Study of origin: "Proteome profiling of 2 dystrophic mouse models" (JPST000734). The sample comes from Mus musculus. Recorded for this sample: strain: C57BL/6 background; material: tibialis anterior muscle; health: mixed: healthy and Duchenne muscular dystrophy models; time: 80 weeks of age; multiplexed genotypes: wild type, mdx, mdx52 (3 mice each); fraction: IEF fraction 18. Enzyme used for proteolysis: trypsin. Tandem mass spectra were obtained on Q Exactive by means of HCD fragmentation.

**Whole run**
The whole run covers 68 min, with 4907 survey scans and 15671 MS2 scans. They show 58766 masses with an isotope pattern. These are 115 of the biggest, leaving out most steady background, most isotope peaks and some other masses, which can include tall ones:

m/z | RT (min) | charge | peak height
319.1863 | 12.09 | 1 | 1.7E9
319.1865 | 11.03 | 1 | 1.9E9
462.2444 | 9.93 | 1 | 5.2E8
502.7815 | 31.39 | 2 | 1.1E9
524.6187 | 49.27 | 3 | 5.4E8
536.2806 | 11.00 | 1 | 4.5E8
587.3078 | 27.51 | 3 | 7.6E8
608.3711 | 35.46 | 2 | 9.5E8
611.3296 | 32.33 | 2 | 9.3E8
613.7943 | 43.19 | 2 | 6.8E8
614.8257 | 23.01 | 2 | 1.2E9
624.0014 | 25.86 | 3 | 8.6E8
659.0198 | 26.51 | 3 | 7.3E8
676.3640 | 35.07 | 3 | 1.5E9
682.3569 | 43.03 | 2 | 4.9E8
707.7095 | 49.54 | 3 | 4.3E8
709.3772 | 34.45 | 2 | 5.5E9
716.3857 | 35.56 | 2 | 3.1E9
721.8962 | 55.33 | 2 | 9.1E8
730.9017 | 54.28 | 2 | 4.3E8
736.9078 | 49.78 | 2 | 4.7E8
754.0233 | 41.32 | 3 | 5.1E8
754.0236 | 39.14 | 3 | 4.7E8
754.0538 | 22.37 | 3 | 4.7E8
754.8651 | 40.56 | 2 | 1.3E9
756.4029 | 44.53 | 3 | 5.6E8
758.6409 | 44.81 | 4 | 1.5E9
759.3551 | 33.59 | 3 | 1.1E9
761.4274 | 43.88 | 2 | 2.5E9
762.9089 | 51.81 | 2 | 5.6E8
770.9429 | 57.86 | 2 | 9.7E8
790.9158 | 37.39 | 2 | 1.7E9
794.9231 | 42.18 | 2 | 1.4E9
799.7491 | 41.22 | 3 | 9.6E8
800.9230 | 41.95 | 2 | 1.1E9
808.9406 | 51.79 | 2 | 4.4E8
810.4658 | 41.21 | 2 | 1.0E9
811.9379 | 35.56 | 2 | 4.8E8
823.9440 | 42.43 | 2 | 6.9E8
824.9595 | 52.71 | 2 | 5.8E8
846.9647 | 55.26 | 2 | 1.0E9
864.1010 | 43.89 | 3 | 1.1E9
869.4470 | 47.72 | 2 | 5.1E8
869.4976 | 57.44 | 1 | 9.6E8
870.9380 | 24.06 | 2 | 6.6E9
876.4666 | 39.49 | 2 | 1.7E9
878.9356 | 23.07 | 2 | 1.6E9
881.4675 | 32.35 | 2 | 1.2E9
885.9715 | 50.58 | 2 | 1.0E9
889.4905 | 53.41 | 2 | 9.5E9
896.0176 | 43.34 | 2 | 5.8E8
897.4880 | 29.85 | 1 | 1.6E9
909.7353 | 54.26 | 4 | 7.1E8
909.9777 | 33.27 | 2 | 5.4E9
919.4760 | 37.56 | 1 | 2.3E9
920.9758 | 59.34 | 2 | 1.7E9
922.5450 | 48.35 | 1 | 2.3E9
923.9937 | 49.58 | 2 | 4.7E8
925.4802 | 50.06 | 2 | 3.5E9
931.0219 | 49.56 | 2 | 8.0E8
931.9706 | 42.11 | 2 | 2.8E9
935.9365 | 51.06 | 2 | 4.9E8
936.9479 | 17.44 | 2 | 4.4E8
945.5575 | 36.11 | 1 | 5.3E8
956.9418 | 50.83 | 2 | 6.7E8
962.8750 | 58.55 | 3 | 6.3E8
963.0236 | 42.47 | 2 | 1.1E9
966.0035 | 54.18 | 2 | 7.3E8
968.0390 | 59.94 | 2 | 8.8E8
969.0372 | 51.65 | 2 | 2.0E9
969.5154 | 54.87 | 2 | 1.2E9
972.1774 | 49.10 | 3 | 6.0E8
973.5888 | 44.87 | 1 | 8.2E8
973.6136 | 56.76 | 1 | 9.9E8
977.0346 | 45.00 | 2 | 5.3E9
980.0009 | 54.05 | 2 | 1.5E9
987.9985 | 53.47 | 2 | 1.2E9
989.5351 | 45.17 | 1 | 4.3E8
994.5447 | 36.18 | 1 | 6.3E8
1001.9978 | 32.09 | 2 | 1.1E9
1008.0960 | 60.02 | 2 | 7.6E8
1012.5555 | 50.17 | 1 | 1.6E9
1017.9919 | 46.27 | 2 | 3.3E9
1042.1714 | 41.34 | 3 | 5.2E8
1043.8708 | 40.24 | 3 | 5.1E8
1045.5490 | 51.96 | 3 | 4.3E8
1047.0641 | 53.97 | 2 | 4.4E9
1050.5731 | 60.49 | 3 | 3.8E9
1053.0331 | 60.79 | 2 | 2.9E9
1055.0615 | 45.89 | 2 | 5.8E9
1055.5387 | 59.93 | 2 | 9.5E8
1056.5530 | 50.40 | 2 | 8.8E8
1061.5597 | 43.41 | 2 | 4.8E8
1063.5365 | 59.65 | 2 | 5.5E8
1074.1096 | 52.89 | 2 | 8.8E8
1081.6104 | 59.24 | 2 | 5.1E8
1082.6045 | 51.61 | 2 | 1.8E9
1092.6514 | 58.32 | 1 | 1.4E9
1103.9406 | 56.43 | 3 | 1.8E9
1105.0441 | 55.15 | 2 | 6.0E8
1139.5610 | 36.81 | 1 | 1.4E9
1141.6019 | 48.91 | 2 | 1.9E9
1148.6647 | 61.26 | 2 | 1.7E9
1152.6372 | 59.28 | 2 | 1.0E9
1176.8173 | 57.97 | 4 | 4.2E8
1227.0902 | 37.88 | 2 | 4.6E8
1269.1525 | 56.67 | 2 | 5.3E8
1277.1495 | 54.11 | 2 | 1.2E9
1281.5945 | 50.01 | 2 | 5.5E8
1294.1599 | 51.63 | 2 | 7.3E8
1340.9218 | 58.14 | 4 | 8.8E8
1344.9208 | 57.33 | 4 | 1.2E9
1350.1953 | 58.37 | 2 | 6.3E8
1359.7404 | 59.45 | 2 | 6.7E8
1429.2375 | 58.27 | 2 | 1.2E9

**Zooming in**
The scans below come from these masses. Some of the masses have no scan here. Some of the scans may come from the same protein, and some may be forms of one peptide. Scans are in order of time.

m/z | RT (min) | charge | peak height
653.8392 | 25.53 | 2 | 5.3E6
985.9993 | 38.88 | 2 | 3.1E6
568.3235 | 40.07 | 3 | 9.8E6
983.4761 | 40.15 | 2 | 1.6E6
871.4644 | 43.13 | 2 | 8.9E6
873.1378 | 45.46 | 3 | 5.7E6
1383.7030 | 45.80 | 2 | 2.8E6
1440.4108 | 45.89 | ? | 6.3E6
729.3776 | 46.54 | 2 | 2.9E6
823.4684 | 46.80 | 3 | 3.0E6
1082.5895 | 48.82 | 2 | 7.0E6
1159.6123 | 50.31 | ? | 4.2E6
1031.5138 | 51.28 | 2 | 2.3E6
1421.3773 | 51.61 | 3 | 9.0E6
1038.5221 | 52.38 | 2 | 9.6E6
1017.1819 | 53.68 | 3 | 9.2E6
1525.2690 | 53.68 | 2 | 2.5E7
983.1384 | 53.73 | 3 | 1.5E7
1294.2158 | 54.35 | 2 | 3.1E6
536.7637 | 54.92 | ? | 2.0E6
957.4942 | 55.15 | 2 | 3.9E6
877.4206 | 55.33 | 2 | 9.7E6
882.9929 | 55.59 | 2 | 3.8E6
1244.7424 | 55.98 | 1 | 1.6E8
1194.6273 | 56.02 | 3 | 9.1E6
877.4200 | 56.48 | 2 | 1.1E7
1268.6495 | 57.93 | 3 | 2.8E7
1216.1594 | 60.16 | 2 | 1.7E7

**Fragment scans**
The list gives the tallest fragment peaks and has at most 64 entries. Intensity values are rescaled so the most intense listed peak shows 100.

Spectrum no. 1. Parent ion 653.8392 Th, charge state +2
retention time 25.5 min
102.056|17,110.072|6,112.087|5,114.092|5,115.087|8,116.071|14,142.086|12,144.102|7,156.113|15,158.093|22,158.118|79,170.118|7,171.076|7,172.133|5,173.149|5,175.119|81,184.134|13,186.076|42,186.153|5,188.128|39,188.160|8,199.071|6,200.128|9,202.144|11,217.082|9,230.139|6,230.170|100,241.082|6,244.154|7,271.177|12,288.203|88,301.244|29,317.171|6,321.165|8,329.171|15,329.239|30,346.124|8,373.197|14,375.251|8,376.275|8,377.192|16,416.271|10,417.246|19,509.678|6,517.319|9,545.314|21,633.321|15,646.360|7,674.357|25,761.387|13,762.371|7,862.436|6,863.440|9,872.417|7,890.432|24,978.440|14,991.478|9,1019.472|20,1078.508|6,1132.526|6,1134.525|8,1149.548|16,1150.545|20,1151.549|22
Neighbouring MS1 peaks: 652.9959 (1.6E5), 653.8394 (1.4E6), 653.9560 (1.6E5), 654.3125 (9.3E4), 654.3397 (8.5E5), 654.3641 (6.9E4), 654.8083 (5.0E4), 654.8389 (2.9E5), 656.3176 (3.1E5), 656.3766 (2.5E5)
Top candidate: (+229.16)-VSEESEELR (0.99)
From: Titin (Ttn, A2ASS6)
Identified fragments:
230.170	tag ion
288.203	y2
175.119	y1
329.239	b1
301.244	a1
674.357	b4
890.432	b6
158.093	y1-NH3
545.314	b3
1019.472	b7
417.246	y3
102.056	imm(E)
633.321	y5
978.440	y8
761.387	b5
271.177	y2-NH3
416.271	b2
517.319	a3
217.082	int(SE)
991.478	a7
346.124	int(SEE)
872.417	b6-H2O
646.360	a4
762.371	y6
199.071	int(SE-H2O)
862.436	a6
112.087	imm(R-NH3)

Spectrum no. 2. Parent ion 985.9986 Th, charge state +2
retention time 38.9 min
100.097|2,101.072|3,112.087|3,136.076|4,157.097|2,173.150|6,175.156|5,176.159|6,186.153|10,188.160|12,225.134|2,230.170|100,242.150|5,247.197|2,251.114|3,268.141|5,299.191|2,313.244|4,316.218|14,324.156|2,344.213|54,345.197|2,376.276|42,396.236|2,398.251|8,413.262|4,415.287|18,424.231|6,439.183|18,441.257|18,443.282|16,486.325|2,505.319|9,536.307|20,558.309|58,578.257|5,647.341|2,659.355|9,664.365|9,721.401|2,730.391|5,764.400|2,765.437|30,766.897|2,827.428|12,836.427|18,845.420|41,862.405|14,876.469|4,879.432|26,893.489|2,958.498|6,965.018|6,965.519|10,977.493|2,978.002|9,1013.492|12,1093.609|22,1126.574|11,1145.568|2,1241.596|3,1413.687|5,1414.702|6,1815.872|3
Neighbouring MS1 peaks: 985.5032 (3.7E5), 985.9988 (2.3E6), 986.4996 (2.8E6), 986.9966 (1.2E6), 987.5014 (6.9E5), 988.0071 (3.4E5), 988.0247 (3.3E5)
Top candidate: (+229.16)-NVDTADIGEYQC(+57.02)K(+229.16) (0.99)
From: Titin (Ttn, A2ASS6)
Identified fragments:
230.170	tag ion
558.309	b3
344.213	b1
376.276	y1
845.420	b6
536.307	y2
415.287	a2
443.282	b2
316.218	a1
1013.492	y6
827.428	y4
1126.574	y7
659.355	b4
664.365	y3
1414.702	y10 iso1
958.498	b7
730.391	b5
1413.687	y10
136.076	imm(Y)
101.072	imm(Q)
1241.596	y8
647.341	y3-NH3
977.493	precursor-NH3++

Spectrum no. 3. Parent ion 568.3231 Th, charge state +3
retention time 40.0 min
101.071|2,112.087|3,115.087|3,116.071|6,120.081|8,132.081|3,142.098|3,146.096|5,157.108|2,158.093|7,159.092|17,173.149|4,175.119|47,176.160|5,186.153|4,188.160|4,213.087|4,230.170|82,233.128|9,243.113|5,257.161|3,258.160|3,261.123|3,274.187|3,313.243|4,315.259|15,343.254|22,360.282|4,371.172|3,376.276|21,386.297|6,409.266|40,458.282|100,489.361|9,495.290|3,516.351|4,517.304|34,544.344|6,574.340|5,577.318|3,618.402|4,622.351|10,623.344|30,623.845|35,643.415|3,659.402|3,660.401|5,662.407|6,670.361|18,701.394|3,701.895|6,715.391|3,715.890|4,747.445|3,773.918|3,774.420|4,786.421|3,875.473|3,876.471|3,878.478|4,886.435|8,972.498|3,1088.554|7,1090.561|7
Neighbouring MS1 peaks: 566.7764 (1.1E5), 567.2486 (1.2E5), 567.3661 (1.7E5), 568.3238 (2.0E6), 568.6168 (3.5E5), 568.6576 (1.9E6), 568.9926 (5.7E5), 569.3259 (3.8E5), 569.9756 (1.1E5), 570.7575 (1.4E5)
Top candidate: (+229.16)-LDPDTDK(+229.16)WVR (0.99)
From: Titin (Ttn, A2ASS6)
Identified fragments:
458.282	b2
230.170	tag ion
175.119	y1
409.266	y4++
623.845	y8++ iso1
517.304	y6++
623.344	y8++
343.254	b1
670.361	b4
159.092	imm(W)
315.259	a1
622.351	b7++
886.435	b6
158.093	y1-NH3
544.344	int(K(+229.16)W)
574.340	int(TDK(+229.16))
715.890	b8++ iso1
213.087	int(DP)
516.351	int(K(+229.16)W-CO)
274.187	y2
643.415	int(K(+229.16)WV)
112.087	imm(R-NH3)
257.161	y2-NH3
786.421	int(PDTDK(+229.16))
972.498	int(PDTDK(+229.16)W)
715.391	b8++
157.108	y1-H2O

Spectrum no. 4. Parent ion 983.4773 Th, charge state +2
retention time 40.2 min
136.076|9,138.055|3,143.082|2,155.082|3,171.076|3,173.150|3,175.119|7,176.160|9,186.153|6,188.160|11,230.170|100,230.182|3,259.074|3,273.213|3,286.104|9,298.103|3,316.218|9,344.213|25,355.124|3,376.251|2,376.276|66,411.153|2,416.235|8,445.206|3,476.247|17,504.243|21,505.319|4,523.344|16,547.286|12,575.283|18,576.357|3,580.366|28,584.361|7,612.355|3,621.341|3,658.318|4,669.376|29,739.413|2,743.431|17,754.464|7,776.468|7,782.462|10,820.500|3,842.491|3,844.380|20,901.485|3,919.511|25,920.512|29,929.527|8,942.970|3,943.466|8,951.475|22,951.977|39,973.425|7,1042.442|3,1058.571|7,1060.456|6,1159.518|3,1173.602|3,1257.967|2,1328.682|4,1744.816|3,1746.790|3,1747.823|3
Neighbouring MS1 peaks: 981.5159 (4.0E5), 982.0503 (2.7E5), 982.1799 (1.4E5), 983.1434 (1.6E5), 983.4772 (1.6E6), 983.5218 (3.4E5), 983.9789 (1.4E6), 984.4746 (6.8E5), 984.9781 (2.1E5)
Top candidate: (+229.16)-NC(+57.02)AM(+15.99)ADESVYGFK(+229.16) (0.99)
From: Titin (Ttn, A2ASS6)
Identified fragments:
230.170	tag ion
376.276	y1
951.977	precursor-CH4SO++ iso1
580.366	y3
344.213	b1
951.475	precursor-CH4SO++
504.243	b2
844.380	b6-CH4SO
575.283	b3
476.247	a2
743.431	y4
523.344	y2
547.286	a3
316.218	a1
136.076	imm(Y)
929.527	y6
1058.571	y7
973.425	b7-CH4SO
1060.456	b8-CH4SO
658.318	b4-CH4SO
842.491	y5
1159.518	b9-CH4SO
1173.602	y8

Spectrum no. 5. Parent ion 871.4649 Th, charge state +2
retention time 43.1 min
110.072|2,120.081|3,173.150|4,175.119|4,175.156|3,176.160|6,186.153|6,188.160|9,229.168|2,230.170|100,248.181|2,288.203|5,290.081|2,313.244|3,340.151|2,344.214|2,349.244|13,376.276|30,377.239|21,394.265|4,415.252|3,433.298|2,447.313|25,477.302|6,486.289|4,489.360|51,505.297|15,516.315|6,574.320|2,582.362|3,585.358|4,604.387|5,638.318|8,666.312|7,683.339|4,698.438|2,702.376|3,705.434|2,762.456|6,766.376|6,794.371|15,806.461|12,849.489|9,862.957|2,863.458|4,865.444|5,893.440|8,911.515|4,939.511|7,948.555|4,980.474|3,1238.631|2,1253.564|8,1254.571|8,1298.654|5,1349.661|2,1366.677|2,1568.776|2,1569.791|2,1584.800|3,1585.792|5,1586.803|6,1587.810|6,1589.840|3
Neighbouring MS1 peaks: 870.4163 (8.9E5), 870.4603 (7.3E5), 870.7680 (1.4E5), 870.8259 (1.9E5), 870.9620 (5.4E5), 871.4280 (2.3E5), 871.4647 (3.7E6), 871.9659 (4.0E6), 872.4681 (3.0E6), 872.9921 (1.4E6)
Top candidate: (+229.16)-FQC(+57.02)Q(+0.98)VSGTDLK(+229.16) (0.85) / (+229.16)-FQ(+0.98)C(+57.02)QVSGTDLK(+229.16) (0.15)
These differ only in where the modification sits.
From: Titin (Ttn, A2ASS6)
Identified fragments, assuming the first:
230.170	tag ion
489.360	y2
376.276	y1
377.239	b1
505.297	b2
794.371	b4
349.244	a1
849.489	y6
893.440	b5
1254.571	b9 iso1
1253.564	b9
762.456	y5
477.302	a2
766.376	a4
604.387	y3
865.444	a5
948.555	y7
863.458	precursor-NH3++ iso1
980.474	b6
120.081	imm(F)
705.434	y4
862.957	precursor-NH3++
290.081	int(C(+57.02)Q(+0.98))

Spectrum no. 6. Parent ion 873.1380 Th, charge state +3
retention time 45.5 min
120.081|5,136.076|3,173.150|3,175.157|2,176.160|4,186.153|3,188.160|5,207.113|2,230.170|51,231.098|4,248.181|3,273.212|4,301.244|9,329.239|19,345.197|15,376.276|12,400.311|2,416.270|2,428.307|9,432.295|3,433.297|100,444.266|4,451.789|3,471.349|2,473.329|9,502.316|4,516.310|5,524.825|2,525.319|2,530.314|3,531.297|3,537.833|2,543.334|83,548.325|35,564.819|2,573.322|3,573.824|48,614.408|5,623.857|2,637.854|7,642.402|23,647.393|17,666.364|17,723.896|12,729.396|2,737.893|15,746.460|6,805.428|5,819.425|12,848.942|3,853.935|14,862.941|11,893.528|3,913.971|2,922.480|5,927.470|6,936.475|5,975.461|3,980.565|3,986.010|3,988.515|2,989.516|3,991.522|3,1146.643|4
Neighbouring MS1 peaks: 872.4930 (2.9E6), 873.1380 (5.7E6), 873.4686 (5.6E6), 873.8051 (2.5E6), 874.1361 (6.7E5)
Top candidate: (+229.16)-DVTK(+229.16)EDQGE(+14.02)YSFVVDGK(+229.16) (0.90)
From: Titin (Ttn, A2ASS6)
Identified fragments:
433.297	y2
230.170	tag ion
573.824	b6++
548.325	y3
647.393	y4
666.364	b8++
737.893	b9++
345.197	b1
853.935	b11-H2O++
376.276	y1
819.425	b10++
862.941	b11++
637.854	b7++
927.470	b12-H2O++
746.460	y5
516.310	b5++
936.475	b12++
120.081	imm(F)
444.266	b2
1146.643	b6
531.297	y3-NH3
136.076	imm(Y)
986.010	b13++
451.789	b4++
893.528	y6
980.565	y7
530.314	y3-H2O
564.819	b6-H2O++
416.270	a2

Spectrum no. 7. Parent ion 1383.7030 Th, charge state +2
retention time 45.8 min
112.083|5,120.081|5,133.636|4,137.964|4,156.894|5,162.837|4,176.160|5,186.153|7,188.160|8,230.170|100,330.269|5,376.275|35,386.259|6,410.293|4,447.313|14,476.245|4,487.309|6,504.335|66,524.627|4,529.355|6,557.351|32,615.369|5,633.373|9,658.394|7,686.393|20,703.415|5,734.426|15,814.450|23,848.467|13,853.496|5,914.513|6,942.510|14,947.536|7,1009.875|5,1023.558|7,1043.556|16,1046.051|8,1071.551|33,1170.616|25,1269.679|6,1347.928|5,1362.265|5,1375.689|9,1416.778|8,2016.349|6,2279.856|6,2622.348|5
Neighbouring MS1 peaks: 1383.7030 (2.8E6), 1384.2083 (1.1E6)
Top candidate: (+229.16)-VK(+100.02)EQQEVVFNC(+57.02)EVNTEGAK(+229.16) (0.90)
From: Titin (Ttn, A2ASS6)
Identified fragments:
230.170	tag ion
504.335	y3
376.275	y1
1071.551	b6
557.351	b2
1170.616	b7
814.450	b4
686.393	b3
1043.556	a6
734.426	y5
942.510	b5
447.313	y2
848.467	y6
633.373	y4
658.394	a3
947.536	y7
1269.679	b8
529.355	a2
487.309	y3-NH3
914.513	a5
120.081	imm(F)
615.369	y4-H2O

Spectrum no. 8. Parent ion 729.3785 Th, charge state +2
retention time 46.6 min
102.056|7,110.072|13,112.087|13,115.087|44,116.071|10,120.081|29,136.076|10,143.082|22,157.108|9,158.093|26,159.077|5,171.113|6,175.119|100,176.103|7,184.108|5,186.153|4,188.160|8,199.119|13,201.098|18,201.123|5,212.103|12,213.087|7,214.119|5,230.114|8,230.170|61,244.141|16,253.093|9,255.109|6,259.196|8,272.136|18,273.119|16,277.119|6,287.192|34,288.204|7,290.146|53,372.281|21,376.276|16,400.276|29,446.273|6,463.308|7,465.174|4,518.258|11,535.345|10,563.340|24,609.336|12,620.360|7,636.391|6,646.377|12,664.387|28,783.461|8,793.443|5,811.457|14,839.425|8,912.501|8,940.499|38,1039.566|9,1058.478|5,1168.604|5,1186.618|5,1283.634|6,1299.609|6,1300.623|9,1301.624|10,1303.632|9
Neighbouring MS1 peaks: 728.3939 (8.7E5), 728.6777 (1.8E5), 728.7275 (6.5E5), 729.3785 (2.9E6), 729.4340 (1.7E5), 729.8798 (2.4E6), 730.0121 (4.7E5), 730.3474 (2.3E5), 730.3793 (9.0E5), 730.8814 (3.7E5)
Top candidate: (+229.16)-GLYTFEVEN(+0.98)R (0.99)
From: Titin (Ttn, A2ASS6)
Identified fragments:
175.119	y1
230.170	tag ion
290.146	y2
940.499	b6
287.192	b1
120.081	imm(F)
400.276	b2
664.387	b4
158.093	y1-NH3
563.340	b3
372.281	a2
272.136	y2-H2O
273.119	y2-NH3
811.457	b5
112.087	imm(R-NH3)
646.377	b4-H2O
518.258	y4
136.076	imm(Y)
535.345	a3
157.108	y1-H2O
1039.566	b7
912.501	a6
259.196	a1
783.461	a5
102.056	imm(E)
277.119	int(FE)
636.391	a4
1283.634	b9
1058.478	y8
1168.604	b8
793.443	b5-H2O

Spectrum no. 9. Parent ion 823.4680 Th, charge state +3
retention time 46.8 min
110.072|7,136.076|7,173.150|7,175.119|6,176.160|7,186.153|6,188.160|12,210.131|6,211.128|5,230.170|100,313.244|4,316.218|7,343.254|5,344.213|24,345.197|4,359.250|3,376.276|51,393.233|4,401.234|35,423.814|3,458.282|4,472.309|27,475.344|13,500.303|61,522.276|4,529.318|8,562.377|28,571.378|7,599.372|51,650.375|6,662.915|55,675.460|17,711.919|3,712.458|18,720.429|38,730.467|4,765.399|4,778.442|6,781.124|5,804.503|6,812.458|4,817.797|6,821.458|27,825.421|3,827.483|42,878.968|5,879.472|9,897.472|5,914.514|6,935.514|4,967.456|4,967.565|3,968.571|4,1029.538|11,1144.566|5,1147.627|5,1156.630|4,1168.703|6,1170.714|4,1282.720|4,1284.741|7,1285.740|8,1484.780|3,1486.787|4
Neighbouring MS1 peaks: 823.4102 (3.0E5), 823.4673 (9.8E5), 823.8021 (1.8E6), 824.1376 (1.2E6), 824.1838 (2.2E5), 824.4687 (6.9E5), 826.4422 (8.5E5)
Top candidate: (+229.16)-NGVVLDSN(+0.98)DK(+229.16)YEISVK(+229.16) (0.99)
From: Titin (Ttn, A2ASS6)
Identified fragments:
230.170	tag ion
500.303	b3
662.915	y7++
599.372	b4
376.276	y1
827.483	b6
720.429	y8++
401.234	b2
562.377	y3
821.458	y10++
472.309	a3
344.213	b1
712.458	b5
675.460	y4
475.344	y2
1029.538	b8
879.472	y11++ iso1
571.378	a4
316.218	a1
136.076	imm(Y)
650.375	int(K(+229.16)YE)
914.514	b7
804.503	y5
817.797	precursor-NH3+++
1144.566	b9
897.472	b12++
878.968	y11++
765.399	int(DK(+229.16)YE)
812.458	y10-H2O++
935.514	y12++
968.571	y6 iso1
711.919	y8-NH3++
359.250	y1-NH3
967.565	y6

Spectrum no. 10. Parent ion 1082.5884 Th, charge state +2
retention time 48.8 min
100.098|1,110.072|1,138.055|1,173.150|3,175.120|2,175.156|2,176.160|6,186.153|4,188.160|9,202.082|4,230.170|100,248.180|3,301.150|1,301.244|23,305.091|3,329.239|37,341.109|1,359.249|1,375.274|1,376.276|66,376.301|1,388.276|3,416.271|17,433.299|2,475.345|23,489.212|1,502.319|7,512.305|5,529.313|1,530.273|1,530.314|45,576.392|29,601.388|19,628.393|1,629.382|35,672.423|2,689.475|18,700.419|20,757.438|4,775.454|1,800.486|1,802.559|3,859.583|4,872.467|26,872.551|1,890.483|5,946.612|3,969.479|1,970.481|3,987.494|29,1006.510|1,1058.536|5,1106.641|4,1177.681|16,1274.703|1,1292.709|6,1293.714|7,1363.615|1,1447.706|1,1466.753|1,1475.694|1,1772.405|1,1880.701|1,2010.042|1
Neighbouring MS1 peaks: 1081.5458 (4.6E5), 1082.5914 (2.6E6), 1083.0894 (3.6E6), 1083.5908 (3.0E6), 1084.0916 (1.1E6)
Top candidate: (+229.16)-VSNVAGDN(+0.98)AC(+57.02)SGILTVK(+229.16) (0.99)
From: Titin (Ttn, A2ASS6)
Identified fragments:
230.170	tag ion
376.276	y1
530.314	b3
329.239	b1
629.382	b4
576.392	y3
987.494	b8
872.467	b7
301.244	a1
475.345	y2
700.419	b5
601.388	a4
689.475	y4
416.271	b2
1177.681	y9
1293.714	y10 iso1
502.319	a3
1292.709	y10
512.305	b3-H2O
1058.536	b9
757.438	b6
1106.641	y8
859.583	y6
202.082	int(SN)
802.559	y5
388.276	a2
305.091	int(C(+57.02)SG)
946.612	y7
672.423	a5
1274.703	y10-H2O
301.150	int(SNV)
359.249	y1-NH3
969.479	b8-H2O
1475.694	b13
1447.706	a13

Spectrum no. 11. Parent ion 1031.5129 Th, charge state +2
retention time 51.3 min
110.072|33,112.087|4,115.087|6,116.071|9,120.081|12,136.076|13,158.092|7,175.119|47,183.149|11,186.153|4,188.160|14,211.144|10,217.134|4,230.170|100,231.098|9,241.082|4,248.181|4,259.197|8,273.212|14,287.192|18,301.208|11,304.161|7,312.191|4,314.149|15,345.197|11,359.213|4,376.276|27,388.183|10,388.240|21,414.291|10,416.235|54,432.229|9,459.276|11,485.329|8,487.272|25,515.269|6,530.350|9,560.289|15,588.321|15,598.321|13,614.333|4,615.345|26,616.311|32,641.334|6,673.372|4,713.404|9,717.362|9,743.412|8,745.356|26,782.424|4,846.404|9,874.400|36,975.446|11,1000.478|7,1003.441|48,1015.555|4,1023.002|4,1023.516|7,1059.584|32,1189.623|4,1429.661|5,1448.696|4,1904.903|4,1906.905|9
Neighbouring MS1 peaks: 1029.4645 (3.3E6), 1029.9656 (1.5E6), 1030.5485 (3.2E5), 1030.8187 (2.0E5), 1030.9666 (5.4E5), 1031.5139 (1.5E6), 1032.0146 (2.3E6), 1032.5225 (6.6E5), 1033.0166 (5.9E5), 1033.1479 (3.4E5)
Top candidate: (+229.16)-GEAEEEEPFSLPLTER (0.99)
From: Titin (Ttn, A2ASS6)
Identified fragments:
230.170	tag ion
416.235	b2
1003.441	b7
175.119	y1
874.400	b6
616.311	b4
1059.584	y9
615.345	y5
745.356	b5
487.272	b3
388.240	a2
287.192	b1
588.321	a4
598.321	y5-NH3
120.081	imm(F)
975.446	a7
459.276	a3
183.149	int(LP-CO)
211.144	int(LP)
388.183	y3-NH3
231.098	int(TE)
846.404	a6
717.362	a5
259.197	a1
304.161	y2
158.092	y1-NH3
1429.661	b11-H2O
312.191	int(PLT)
112.087	imm(R-NH3)
1023.002	precursor-NH3++

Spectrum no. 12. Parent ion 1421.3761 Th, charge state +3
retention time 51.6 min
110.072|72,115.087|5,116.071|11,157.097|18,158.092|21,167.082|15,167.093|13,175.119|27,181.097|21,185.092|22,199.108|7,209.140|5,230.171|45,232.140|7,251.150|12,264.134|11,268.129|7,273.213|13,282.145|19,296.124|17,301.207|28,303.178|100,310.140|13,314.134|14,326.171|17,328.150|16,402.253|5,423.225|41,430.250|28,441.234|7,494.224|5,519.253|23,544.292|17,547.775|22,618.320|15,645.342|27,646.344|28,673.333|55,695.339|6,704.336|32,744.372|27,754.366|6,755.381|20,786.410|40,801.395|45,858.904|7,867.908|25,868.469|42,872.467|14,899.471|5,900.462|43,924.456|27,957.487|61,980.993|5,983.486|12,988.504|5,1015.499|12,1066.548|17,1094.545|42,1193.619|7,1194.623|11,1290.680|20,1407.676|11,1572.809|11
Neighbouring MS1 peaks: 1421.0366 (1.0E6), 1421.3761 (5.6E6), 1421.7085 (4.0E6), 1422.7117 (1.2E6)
Top candidate: (+229.16)-AENEAGVGHPSEPTEILSIEDPTSPPSPPLDLHVTDAGR isolated at M+1 (0.99)
From: Titin (Ttn, A2ASS6)
Identified fragments:
303.178	y3
110.072	imm(H)
957.487	b8
673.333	b4
801.395	b6
230.171	tag ion
900.462	b7
1094.545	b9
868.469	y8
423.225	int(PPLD)
786.410	y15++
704.336	b12++
301.207	b1
646.344	a4 iso1
430.250	b2
175.119	y1
924.456	b16++
744.372	b5
645.342	a4
867.908	b15++
519.253	y5
547.775	b9++
185.092	int(PS)
181.097	int(PT-H2O)
158.092	y1-NH3
755.381	y7
1290.680	y12
282.145	int(SPP)
157.097	int(GV)
326.171	int(PLD)
296.124	int(PSE-H2O)
1066.548	a9
544.292	b3
328.150	int(EPT)
618.320	y6
167.082	int(PS-H2O)
314.134	int(PSE)
872.467	a7
310.140	int(EPT-H2O)
273.213	a1
1015.499	b18-H2O++
983.486	y9
251.150	int(LH)
1194.623	y11 iso1
264.134	int(SPP-H2O)
1407.676	b12
441.234	int(PTEI)
199.108	int(PT)
232.140	y2
1193.619	y11
858.904	b15-H2O++
695.339	b12-H2O++
980.993	b17++
402.253	a2

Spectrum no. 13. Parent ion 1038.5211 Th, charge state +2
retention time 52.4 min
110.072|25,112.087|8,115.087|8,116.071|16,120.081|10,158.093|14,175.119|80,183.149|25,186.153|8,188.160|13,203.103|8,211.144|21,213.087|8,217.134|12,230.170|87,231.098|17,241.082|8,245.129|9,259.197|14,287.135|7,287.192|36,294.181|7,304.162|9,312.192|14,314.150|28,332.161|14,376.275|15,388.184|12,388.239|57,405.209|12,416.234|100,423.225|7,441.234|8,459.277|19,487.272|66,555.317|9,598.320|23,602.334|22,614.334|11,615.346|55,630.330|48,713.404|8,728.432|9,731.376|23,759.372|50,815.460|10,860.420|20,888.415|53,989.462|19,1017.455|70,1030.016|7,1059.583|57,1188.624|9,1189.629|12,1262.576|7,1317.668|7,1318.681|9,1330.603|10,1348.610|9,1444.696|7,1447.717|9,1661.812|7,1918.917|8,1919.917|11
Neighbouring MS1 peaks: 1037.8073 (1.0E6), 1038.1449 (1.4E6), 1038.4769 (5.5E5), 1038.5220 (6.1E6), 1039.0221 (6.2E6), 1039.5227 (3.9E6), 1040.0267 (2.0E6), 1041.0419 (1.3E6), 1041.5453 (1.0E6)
Relative to scan 11, the neutral mass is about 14.02 Da heavier. Recurring here: scan 11's b1, b2, b3, y1, y2, y5 and y9. Shifted by that mass: scan 11's b4 to 630.330, b5 to 759.372, b6 to 888.415, b7 to 1017.455.
Top candidate: (+229.16)-GEAE(+14.02)EEEPFSLPLTER (0.90)
From: Titin (Ttn, A2ASS6)
Identified fragments:
416.234	b2
230.170	tag ion
175.119	y1
1017.455	b7
487.272	b3
388.239	a2
1059.583	y9
615.346	y5
888.415	b6
759.372	b5
630.330	b4
287.192	b1
314.150	int(PFS-H2O)
183.149	int(LP-CO)
598.320	y5-NH3
731.376	a5
602.334	a4
211.144	int(LP)
860.420	a6
459.277	a3
989.462	a7
231.098	int(TE)
332.161	int(PFS)
312.192	int(PLT)
158.093	y1-NH3
259.197	a1
1189.629	y10 iso1
388.184	y3-NH3
217.134	int(PF-CO)
405.209	y3
1330.603	b10-H2O
120.081	imm(F)
815.460	y7
245.129	int(PF)
728.432	y6
304.162	y2
1188.624	y10
1348.610	b10
1318.681	y11 iso1
203.103	int(TE-CO)
213.087	int(TE-H2O)
441.234	int(PLTE)
112.087	imm(R-NH3)
1030.016	precursor-NH3++
1317.668	y11
294.181	int(PLT-H2O)
287.135	y2-NH3

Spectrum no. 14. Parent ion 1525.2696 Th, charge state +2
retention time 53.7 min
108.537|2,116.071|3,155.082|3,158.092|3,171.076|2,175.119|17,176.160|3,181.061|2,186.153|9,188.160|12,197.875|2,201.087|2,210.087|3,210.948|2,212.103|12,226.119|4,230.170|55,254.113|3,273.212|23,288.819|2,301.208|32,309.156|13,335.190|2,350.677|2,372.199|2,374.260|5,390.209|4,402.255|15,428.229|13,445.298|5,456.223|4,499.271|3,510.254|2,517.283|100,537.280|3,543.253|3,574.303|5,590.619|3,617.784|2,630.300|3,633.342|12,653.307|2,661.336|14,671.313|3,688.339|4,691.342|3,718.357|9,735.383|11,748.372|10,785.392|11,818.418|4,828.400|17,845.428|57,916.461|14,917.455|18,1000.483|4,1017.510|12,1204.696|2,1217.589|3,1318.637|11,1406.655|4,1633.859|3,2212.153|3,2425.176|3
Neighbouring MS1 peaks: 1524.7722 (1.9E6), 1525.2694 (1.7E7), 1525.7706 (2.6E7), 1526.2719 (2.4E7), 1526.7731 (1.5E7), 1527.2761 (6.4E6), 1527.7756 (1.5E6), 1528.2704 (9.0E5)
Top candidate: (+229.16)-ATN(+0.98)GSGQATSTAELLVTAETAPPNFSQR (0.99)
From: Titin (Ttn, A2ASS6)
Identified fragments:
517.283	b3
845.428	y7
230.170	tag ion
301.208	b1
273.212	a1
917.455	b8
828.400	b7-H2O
175.119	y1
402.255	b2
661.336	b5
916.461	y8
309.156	int(PPN)
1017.510	y9
212.103	int(PN)
633.342	a5
1318.637	y12
748.372	y6
718.357	b6
374.260	a2
574.303	b4
1406.655	b13
456.223	int(PPNF)
390.209	y3
1000.483	b9-H2O
543.253	int(PPNFS)
537.280	y4
671.313	int(PPNFSQ)
1217.589	y11
158.092	y1-NH3
499.271	b3-H2O
201.087	int(AE)
372.199	y3-H2O

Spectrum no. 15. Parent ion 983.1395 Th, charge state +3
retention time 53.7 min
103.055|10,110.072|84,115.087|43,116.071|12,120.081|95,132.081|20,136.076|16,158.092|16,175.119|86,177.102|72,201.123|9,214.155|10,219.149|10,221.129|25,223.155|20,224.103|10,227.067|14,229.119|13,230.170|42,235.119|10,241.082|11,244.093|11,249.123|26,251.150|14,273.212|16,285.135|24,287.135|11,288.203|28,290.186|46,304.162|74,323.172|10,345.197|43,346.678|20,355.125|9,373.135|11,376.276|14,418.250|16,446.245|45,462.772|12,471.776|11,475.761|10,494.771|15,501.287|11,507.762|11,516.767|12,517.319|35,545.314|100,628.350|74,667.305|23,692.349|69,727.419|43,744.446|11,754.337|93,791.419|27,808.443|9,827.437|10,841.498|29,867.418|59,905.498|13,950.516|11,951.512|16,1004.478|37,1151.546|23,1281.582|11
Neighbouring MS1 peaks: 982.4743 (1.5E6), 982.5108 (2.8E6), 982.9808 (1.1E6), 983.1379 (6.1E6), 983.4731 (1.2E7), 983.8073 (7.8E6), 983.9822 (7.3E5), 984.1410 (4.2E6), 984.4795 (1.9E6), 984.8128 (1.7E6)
Top candidate: (+229.16)-DTVM(+15.99)VR(+0.98)TFVEDQEFHISSFEER (0.85) / (+229.16)-DTVM(+15.99)VRTFVEDQ(+0.98)EFHISSFEER (0.10)
These differ only in where the modification sits.
From: Titin (Ttn, A2ASS6)
Identified fragments, assuming the first:
545.314	b3
120.081	imm(F)
754.337	y6
175.119	y1
110.072	imm(H)
628.350	b4-CH4SO
304.162	y2
692.349	b4
867.418	y7
446.245	b2
345.197	b1
727.419	b5-CH4SO
230.170	tag ion
1004.478	y8
517.319	a3
791.419	b5
249.123	int(TF)
221.129	int(TF-CO)
285.135	int(FH)
1151.546	y9
667.305	y5
223.155	int(HI-CO)
158.092	y1-NH3
418.250	a2
251.150	int(HI)
229.119	int(VE)
516.767	b7-NH3++
287.135	y2-NH3
373.135	int(EDQ)
244.093	int(DQ)
201.123	int(TV)
355.125	int(EDQ-H2O)

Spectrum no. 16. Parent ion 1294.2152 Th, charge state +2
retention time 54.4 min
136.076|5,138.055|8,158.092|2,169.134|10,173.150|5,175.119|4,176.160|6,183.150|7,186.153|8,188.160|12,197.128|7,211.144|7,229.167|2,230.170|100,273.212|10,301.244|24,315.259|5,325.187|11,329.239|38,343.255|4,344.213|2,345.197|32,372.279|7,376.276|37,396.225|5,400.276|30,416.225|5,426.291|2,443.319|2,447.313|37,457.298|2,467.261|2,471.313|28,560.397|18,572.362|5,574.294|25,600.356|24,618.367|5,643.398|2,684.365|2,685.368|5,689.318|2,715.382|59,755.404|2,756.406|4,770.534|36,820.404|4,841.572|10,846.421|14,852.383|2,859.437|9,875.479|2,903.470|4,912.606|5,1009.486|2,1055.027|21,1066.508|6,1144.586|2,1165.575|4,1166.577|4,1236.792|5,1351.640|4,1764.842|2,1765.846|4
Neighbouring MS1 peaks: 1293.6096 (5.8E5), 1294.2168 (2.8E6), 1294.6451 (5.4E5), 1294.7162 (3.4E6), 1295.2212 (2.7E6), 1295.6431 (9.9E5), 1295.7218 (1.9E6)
Top candidate: (+229.16)-VAAEN(+0.98)MYGVGEPVQAAPIIAK(+229.16) (0.99)
From: Titin (Ttn, A2ASS6)
Identified fragments:
230.170	tag ion
715.382	b5
329.239	b1
447.313	y2
376.276	y1
770.534	y5
400.276	b2
471.313	b3
600.356	b4
301.244	a1
560.397	y3
846.421	b6
325.187	int(PVQ)
841.572	y6
169.134	int(PV-CO)
183.150	int(PI-CO)
197.128	int(PV)
211.144	int(PI)
372.279	a2
1066.508	b8
396.225	int(PVQA)
572.362	a4
136.076	imm(Y)
912.606	y7
1236.792	y10
1351.640	b11
1166.577	b9 iso1
1165.575	b9
443.319	a3
467.261	int(PVQAA)
1009.486	b7

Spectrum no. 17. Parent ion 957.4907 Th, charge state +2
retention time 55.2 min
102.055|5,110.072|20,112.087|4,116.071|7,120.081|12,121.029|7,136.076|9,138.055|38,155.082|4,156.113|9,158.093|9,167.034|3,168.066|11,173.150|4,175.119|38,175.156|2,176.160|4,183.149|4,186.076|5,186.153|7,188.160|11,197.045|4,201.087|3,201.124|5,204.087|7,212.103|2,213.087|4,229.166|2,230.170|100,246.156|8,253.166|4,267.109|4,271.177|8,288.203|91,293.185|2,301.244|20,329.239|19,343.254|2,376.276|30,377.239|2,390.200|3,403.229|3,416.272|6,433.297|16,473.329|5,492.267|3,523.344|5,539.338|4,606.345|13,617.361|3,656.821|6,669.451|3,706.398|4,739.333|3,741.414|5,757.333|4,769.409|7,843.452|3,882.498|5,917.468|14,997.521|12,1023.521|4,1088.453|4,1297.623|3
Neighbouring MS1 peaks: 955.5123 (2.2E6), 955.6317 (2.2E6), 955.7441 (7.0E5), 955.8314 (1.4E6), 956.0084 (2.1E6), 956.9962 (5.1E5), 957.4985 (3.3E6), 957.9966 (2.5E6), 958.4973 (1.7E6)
Top candidate: (+229.16)-VSW(+3.99)YLDGNEITDLR (0.90)
From: Titin (Ttn, A2ASS6)
Identified fragments:
230.170	tag ion
288.203	y2
175.119	y1
301.244	a1
329.239	b1
917.468	y8
606.345	b3
997.521	b6
158.093	y1-NH3
136.076	imm(Y)
271.177	y2-NH3
769.409	b4
416.272	b2
741.414	a4
882.498	b5
102.055	imm(E)
112.087	imm(R-NH3)
617.361	y5
403.229	y3
1297.623	b9

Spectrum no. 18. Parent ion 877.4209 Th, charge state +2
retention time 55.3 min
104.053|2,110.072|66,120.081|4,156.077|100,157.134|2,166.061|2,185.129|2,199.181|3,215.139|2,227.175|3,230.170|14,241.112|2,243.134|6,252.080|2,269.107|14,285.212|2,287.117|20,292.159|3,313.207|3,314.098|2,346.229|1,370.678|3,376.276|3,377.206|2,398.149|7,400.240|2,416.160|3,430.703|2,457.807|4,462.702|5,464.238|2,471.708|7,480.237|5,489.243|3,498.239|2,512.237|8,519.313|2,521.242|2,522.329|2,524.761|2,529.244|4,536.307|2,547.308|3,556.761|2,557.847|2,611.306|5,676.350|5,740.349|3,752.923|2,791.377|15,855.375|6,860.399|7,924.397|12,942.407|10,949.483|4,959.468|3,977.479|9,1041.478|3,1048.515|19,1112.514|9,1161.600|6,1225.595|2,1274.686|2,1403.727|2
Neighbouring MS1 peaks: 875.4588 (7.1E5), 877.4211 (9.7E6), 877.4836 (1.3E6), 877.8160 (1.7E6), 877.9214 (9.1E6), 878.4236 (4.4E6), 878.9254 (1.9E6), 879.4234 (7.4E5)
Top candidate: (+229.16)-M(+15.99)SFEDSVAILEMH (0.99)
From: Titin (Ttn, A2ASS6)
Identified fragments:
156.077	y1
110.072	imm(H)
287.117	y2
1048.515	b8-CH4SO
791.377	b5-CH4SO
230.170	tag ion
269.107	y2-H2O
924.397	b6-H2O
942.407	b6
977.479	b7-CH4SO
1112.514	b8
398.149	y3-H2O
855.375	b5
1161.600	b9-CH4SO
243.134	int(LE)
676.350	b4-CH4SO
611.306	b3
120.081	imm(F)
529.244	y4
199.181	int(IL-CO)
1041.478	b7
547.308	b3-CH4SO
416.160	y3
227.175	int(IL)
740.349	b4
185.129	int(AI)
377.206	b1
400.240	b2-CH4SO
157.134	int(AI-CO)
464.238	b2
215.139	int(LE-CO)
1403.727	b11-CH4SO
104.053	imm(M)
1274.686	b10-CH4SO
1225.595	b9

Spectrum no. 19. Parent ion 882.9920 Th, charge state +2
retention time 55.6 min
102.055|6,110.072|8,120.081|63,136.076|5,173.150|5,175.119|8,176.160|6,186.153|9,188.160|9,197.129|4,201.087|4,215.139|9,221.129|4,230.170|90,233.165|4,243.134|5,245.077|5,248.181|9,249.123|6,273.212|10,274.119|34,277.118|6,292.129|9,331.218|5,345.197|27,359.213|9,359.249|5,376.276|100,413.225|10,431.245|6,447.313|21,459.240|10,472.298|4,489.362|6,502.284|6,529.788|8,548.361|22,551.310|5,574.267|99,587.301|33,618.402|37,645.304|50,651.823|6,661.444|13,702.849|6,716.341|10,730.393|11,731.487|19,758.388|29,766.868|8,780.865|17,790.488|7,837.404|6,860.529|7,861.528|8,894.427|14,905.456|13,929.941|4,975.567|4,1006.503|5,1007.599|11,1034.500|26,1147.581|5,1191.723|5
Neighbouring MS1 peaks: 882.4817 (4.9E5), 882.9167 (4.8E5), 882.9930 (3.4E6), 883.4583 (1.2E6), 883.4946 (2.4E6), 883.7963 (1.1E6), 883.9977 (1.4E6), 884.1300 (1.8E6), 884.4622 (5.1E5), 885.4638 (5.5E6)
Top candidate: unknown

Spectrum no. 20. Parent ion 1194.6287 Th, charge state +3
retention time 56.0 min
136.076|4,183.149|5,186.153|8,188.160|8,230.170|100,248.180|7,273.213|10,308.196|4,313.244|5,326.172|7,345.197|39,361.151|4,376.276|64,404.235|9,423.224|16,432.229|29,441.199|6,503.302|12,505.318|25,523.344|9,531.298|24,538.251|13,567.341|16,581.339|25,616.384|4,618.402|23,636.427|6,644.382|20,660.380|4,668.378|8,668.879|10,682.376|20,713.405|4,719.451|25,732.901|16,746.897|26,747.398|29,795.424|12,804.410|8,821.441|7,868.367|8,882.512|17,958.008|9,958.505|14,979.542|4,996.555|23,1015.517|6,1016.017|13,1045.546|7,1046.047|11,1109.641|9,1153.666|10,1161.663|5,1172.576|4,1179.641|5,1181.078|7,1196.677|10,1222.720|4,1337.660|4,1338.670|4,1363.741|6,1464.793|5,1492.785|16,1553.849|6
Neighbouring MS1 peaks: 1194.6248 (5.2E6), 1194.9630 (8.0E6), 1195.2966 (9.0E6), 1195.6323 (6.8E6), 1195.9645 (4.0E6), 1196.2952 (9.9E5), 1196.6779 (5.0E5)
Top candidate: (+229.16)-DSVLC(+57.02)K(+229.16)W(+15.99)EPPLDDGGSEIINYTLEK(+229.16) (0.90)
From: Titin (Ttn, A2ASS6)
Identified fragments:
230.170	tag ion
376.276	y1
345.197	b1
747.398	b8++ iso1
432.229	b2
746.897	b8++
505.318	y2
719.451	y4
581.339	b6++
531.298	b3
618.402	y3
996.555	y6
682.376	b7++
644.382	b4
882.512	y5
1492.785	b8
423.224	int(PPLD)
958.505	b12++ iso1
1016.017	b13++ iso1
538.251	int(PPLDD)
795.424	b9++
503.302	a3
1046.047	y17++ iso1
1109.641	y7
958.008	b12++
404.235	a2
804.410	b5
326.172	int(PLD)
1045.546	y17++
441.199	int(PLDD)
1015.517	b13++
1363.741	b7
1464.793	a8
1161.663	b6
1222.720	y8
308.196	int(PPL)
616.384	a4
136.076	imm(Y)

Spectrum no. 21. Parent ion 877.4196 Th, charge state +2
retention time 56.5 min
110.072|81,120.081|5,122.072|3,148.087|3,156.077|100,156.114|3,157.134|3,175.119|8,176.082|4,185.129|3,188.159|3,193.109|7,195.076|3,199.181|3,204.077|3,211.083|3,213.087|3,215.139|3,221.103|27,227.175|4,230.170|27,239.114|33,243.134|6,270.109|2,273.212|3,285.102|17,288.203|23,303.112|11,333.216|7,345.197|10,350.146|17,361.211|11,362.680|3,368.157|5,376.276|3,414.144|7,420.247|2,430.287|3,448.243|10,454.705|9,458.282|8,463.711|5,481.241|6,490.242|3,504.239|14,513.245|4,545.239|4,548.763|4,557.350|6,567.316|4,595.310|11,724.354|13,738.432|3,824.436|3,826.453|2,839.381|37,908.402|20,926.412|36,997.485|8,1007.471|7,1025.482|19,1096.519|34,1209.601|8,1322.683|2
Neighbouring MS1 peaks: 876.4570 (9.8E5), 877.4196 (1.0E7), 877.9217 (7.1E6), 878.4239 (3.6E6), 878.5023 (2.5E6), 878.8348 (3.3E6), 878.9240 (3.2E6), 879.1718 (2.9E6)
Top candidate: (+229.16)-MSFEDSVAILEM(+15.99)H (0.99)
From: Titin (Ttn, A2ASS6)
Identified fragments:
156.077	y1
110.072	imm(H)
839.381	b5
926.412	b6
1096.519	b8
239.114	y2-CH4SO
230.170	tag ion
908.402	b6-H2O
1025.482	b7
285.102	y2-H2O
724.354	b4
303.112	y2
361.211	b1
595.310	b3
448.243	b2
997.485	a7
1209.601	b9
333.216	a1
1007.471	b7-H2O
414.144	y3-H2O
481.241	y4-CH4SO
243.134	int(LE)
368.157	y3-CH4SO
120.081	imm(F)
227.175	int(IL)
567.316	a3
545.239	y4
199.181	int(IL-CO)
157.134	int(AI-CO)
215.139	int(LE-CO)
185.129	int(AI)
1322.683	b10
420.247	a2

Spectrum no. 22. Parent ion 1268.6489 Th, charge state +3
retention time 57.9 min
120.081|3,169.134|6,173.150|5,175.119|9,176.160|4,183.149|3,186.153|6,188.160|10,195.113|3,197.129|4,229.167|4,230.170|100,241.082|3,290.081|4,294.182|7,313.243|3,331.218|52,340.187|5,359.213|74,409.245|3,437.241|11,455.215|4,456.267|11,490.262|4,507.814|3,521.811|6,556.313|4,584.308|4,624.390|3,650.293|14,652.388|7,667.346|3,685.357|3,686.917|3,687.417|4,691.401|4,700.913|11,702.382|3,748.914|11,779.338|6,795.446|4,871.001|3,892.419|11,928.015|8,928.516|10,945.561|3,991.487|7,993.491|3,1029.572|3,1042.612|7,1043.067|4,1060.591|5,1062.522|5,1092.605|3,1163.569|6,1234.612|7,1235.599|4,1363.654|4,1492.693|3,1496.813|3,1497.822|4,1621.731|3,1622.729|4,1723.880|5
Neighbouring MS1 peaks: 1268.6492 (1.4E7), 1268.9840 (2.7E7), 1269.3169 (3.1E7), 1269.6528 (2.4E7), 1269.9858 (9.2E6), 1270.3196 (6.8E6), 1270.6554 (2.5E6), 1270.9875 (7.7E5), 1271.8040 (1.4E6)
Top candidate: (+229.16)-EPPVE(+14.02)FTK(+229.16)PLEDQTVEEEATAVLEC(+57.02)EVSR (0.90)
From: Titin (Ttn, A2ASS6)
Identified fragments:
230.170	tag ion
359.213	b1
331.218	a1
650.293	y5
892.419	y7
456.267	b2
437.241	int(PPVE(+14.02))
700.913	b8++
928.516	b12++ iso1
175.119	y1
928.015	b12++
1234.612	y11
294.182	int(PPV)
652.388	b4
991.487	y8
169.134	int(PV-CO)
1163.569	y10
779.338	y6
340.187	int(PVE(+14.02))
1062.522	y9
197.129	int(PV)
1622.729	y14 iso1
455.215	int(PLED)
795.446	b5
290.081	int(EC(+57.02))
490.262	y4
584.308	int(PPVE(+14.02)F)
1363.654	y12
945.561	int(PVE(+14.02)FTK(+229.16))
1492.693	y13
685.357	int(PPVE(+14.02)FT)
624.390	a4
1621.731	y14
120.081	imm(F)
195.113	int(PP)

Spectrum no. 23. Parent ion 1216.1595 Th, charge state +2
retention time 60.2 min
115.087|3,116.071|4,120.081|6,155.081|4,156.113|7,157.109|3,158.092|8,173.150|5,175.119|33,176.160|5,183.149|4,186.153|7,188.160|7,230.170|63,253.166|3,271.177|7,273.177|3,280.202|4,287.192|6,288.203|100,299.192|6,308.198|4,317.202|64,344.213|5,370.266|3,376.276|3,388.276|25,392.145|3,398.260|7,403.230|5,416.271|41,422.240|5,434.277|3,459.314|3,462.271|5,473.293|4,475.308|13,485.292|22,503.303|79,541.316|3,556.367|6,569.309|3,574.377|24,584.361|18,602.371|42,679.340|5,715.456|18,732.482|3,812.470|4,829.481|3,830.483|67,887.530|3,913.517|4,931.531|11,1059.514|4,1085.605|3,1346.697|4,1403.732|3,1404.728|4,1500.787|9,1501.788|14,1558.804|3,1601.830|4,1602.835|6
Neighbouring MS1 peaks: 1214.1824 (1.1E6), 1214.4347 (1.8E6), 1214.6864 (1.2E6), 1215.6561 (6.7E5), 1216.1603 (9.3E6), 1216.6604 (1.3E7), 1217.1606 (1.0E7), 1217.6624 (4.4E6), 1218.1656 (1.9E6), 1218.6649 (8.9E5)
Top candidate: (+229.16)-SVSVLDTPGPPINFVFEDIR (0.99)
From: Titin (Ttn, A2ASS6)
Identified fragments:
288.203	y2
503.303	b3
830.483	b6
317.202	b1
230.170	tag ion
602.371	b4
416.271	b2
175.119	y1
388.276	a2
574.377	a4
485.292	b3-H2O
584.361	b4-H2O
715.456	b5
1501.788	y13 iso1
475.308	a3
931.531	b7
1500.787	y13
158.092	y1-NH3
271.177	y2-NH3
398.260	b2-H2O
1602.835	y14 iso1
120.081	imm(F)
403.230	y3
422.240	int(PPIN)
462.271	int(PGPPI)
679.340	y5
155.081	int(PG)
308.198	int(PPI)
1601.830	y14
1404.728	y12 iso1
812.470	b6-H2O
913.517	b7-H2O
1085.605	b9
569.309	int(PPINF)
392.145	int(FED)
1403.732	y12
157.109	y1-H2O

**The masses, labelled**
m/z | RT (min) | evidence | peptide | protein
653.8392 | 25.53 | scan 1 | (+229.16)-VSEESEELR | Ttn
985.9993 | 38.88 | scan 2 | (+229.16)-NVDTADIGEYQC(+57.02)K(+229.16) | Ttn
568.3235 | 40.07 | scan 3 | (+229.16)-LDPDTDK(+229.16)WVR | Ttn
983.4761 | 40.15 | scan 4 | (+229.16)-NC(+57.02)AM(+15.99)ADESVYGFK(+229.16) | Ttn
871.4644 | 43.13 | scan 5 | (+229.16)-FQC(+57.02)Q(+0.98)VSGTDLK(+229.16) (site uncertain) | Ttn
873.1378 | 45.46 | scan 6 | (+229.16)-DVTK(+229.16)EDQGE(+14.02)YSFVVDGK(+229.16) | Ttn
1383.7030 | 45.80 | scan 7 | (+229.16)-VK(+100.02)EQQEVVFNC(+57.02)EVNTEGAK(+229.16) | Ttn
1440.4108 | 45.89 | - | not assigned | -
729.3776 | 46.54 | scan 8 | (+229.16)-GLYTFEVEN(+0.98)R | Ttn
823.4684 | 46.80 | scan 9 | (+229.16)-NGVVLDSN(+0.98)DK(+229.16)YEISVK(+229.16) | Ttn
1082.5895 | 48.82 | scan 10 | (+229.16)-VSNVAGDN(+0.98)AC(+57.02)SGILTVK(+229.16) | Ttn
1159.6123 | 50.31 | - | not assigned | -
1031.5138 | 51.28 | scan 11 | (+229.16)-GEAEEEEPFSLPLTER | Ttn
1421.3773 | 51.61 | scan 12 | (+229.16)-AENEAGVGHPSEPTEILSIEDPTSPPSPPLDLHVTDAGR isolated at M+1 | Ttn
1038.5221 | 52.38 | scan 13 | (+229.16)-GEAE(+14.02)EEEPFSLPLTER | Ttn
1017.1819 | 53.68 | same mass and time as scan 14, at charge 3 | (+229.16)-ATN(+0.98)GSGQATSTAELLVTAETAPPNFSQR | Ttn
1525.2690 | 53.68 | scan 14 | (+229.16)-ATN(+0.98)GSGQATSTAELLVTAETAPPNFSQR | Ttn
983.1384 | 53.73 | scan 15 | (+229.16)-DTVM(+15.99)VR(+0.98)TFVEDQEFHISSFEER (site uncertain) | Ttn
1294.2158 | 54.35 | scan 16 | (+229.16)-VAAEN(+0.98)MYGVGEPVQAAPIIAK(+229.16) | Ttn
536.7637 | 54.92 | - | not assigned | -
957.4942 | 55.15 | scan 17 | (+229.16)-VSW(+3.99)YLDGNEITDLR | Ttn
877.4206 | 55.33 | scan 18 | (+229.16)-M(+15.99)SFEDSVAILEMH | Ttn
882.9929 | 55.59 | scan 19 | not assigned | -
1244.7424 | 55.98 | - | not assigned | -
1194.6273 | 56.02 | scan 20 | (+229.16)-DSVLC(+57.02)K(+229.16)W(+15.99)EPPLDDGGSEIINYTLEK(+229.16) | Ttn
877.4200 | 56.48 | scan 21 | (+229.16)-MSFEDSVAILEM(+15.99)H | Ttn
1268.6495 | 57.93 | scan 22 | (+229.16)-EPPVE(+14.02)FTK(+229.16)PLEDQTVEEEATAVLEC(+57.02)EVSR | Ttn
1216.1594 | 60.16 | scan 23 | (+229.16)-SVSVLDTPGPPINFVFEDIR | Ttn

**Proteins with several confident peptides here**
- Scans 1, 2, 3, 4, 5, 6, 7, 8, 9, 10, 11, 12, 13, 14, 15, 16, 17, 18, 20, 21, 22 and 23: 20 peptides of Titin (Ttn, A2ASS6). These scans cover residues 82-109, 1234-1255, 1996-2004, 2333-2349, 2749-2764, 2774-2786, 3370-3380, 5781-5794, 6199-6215, 7601-7610, 8242-8254, 8348-8360, 14071-14099, 14440-14458, 15646-15666, 15711-15720, 16049-16087, 16527-16542, 16584-16603 and 16605-16629 of its 35213 residues.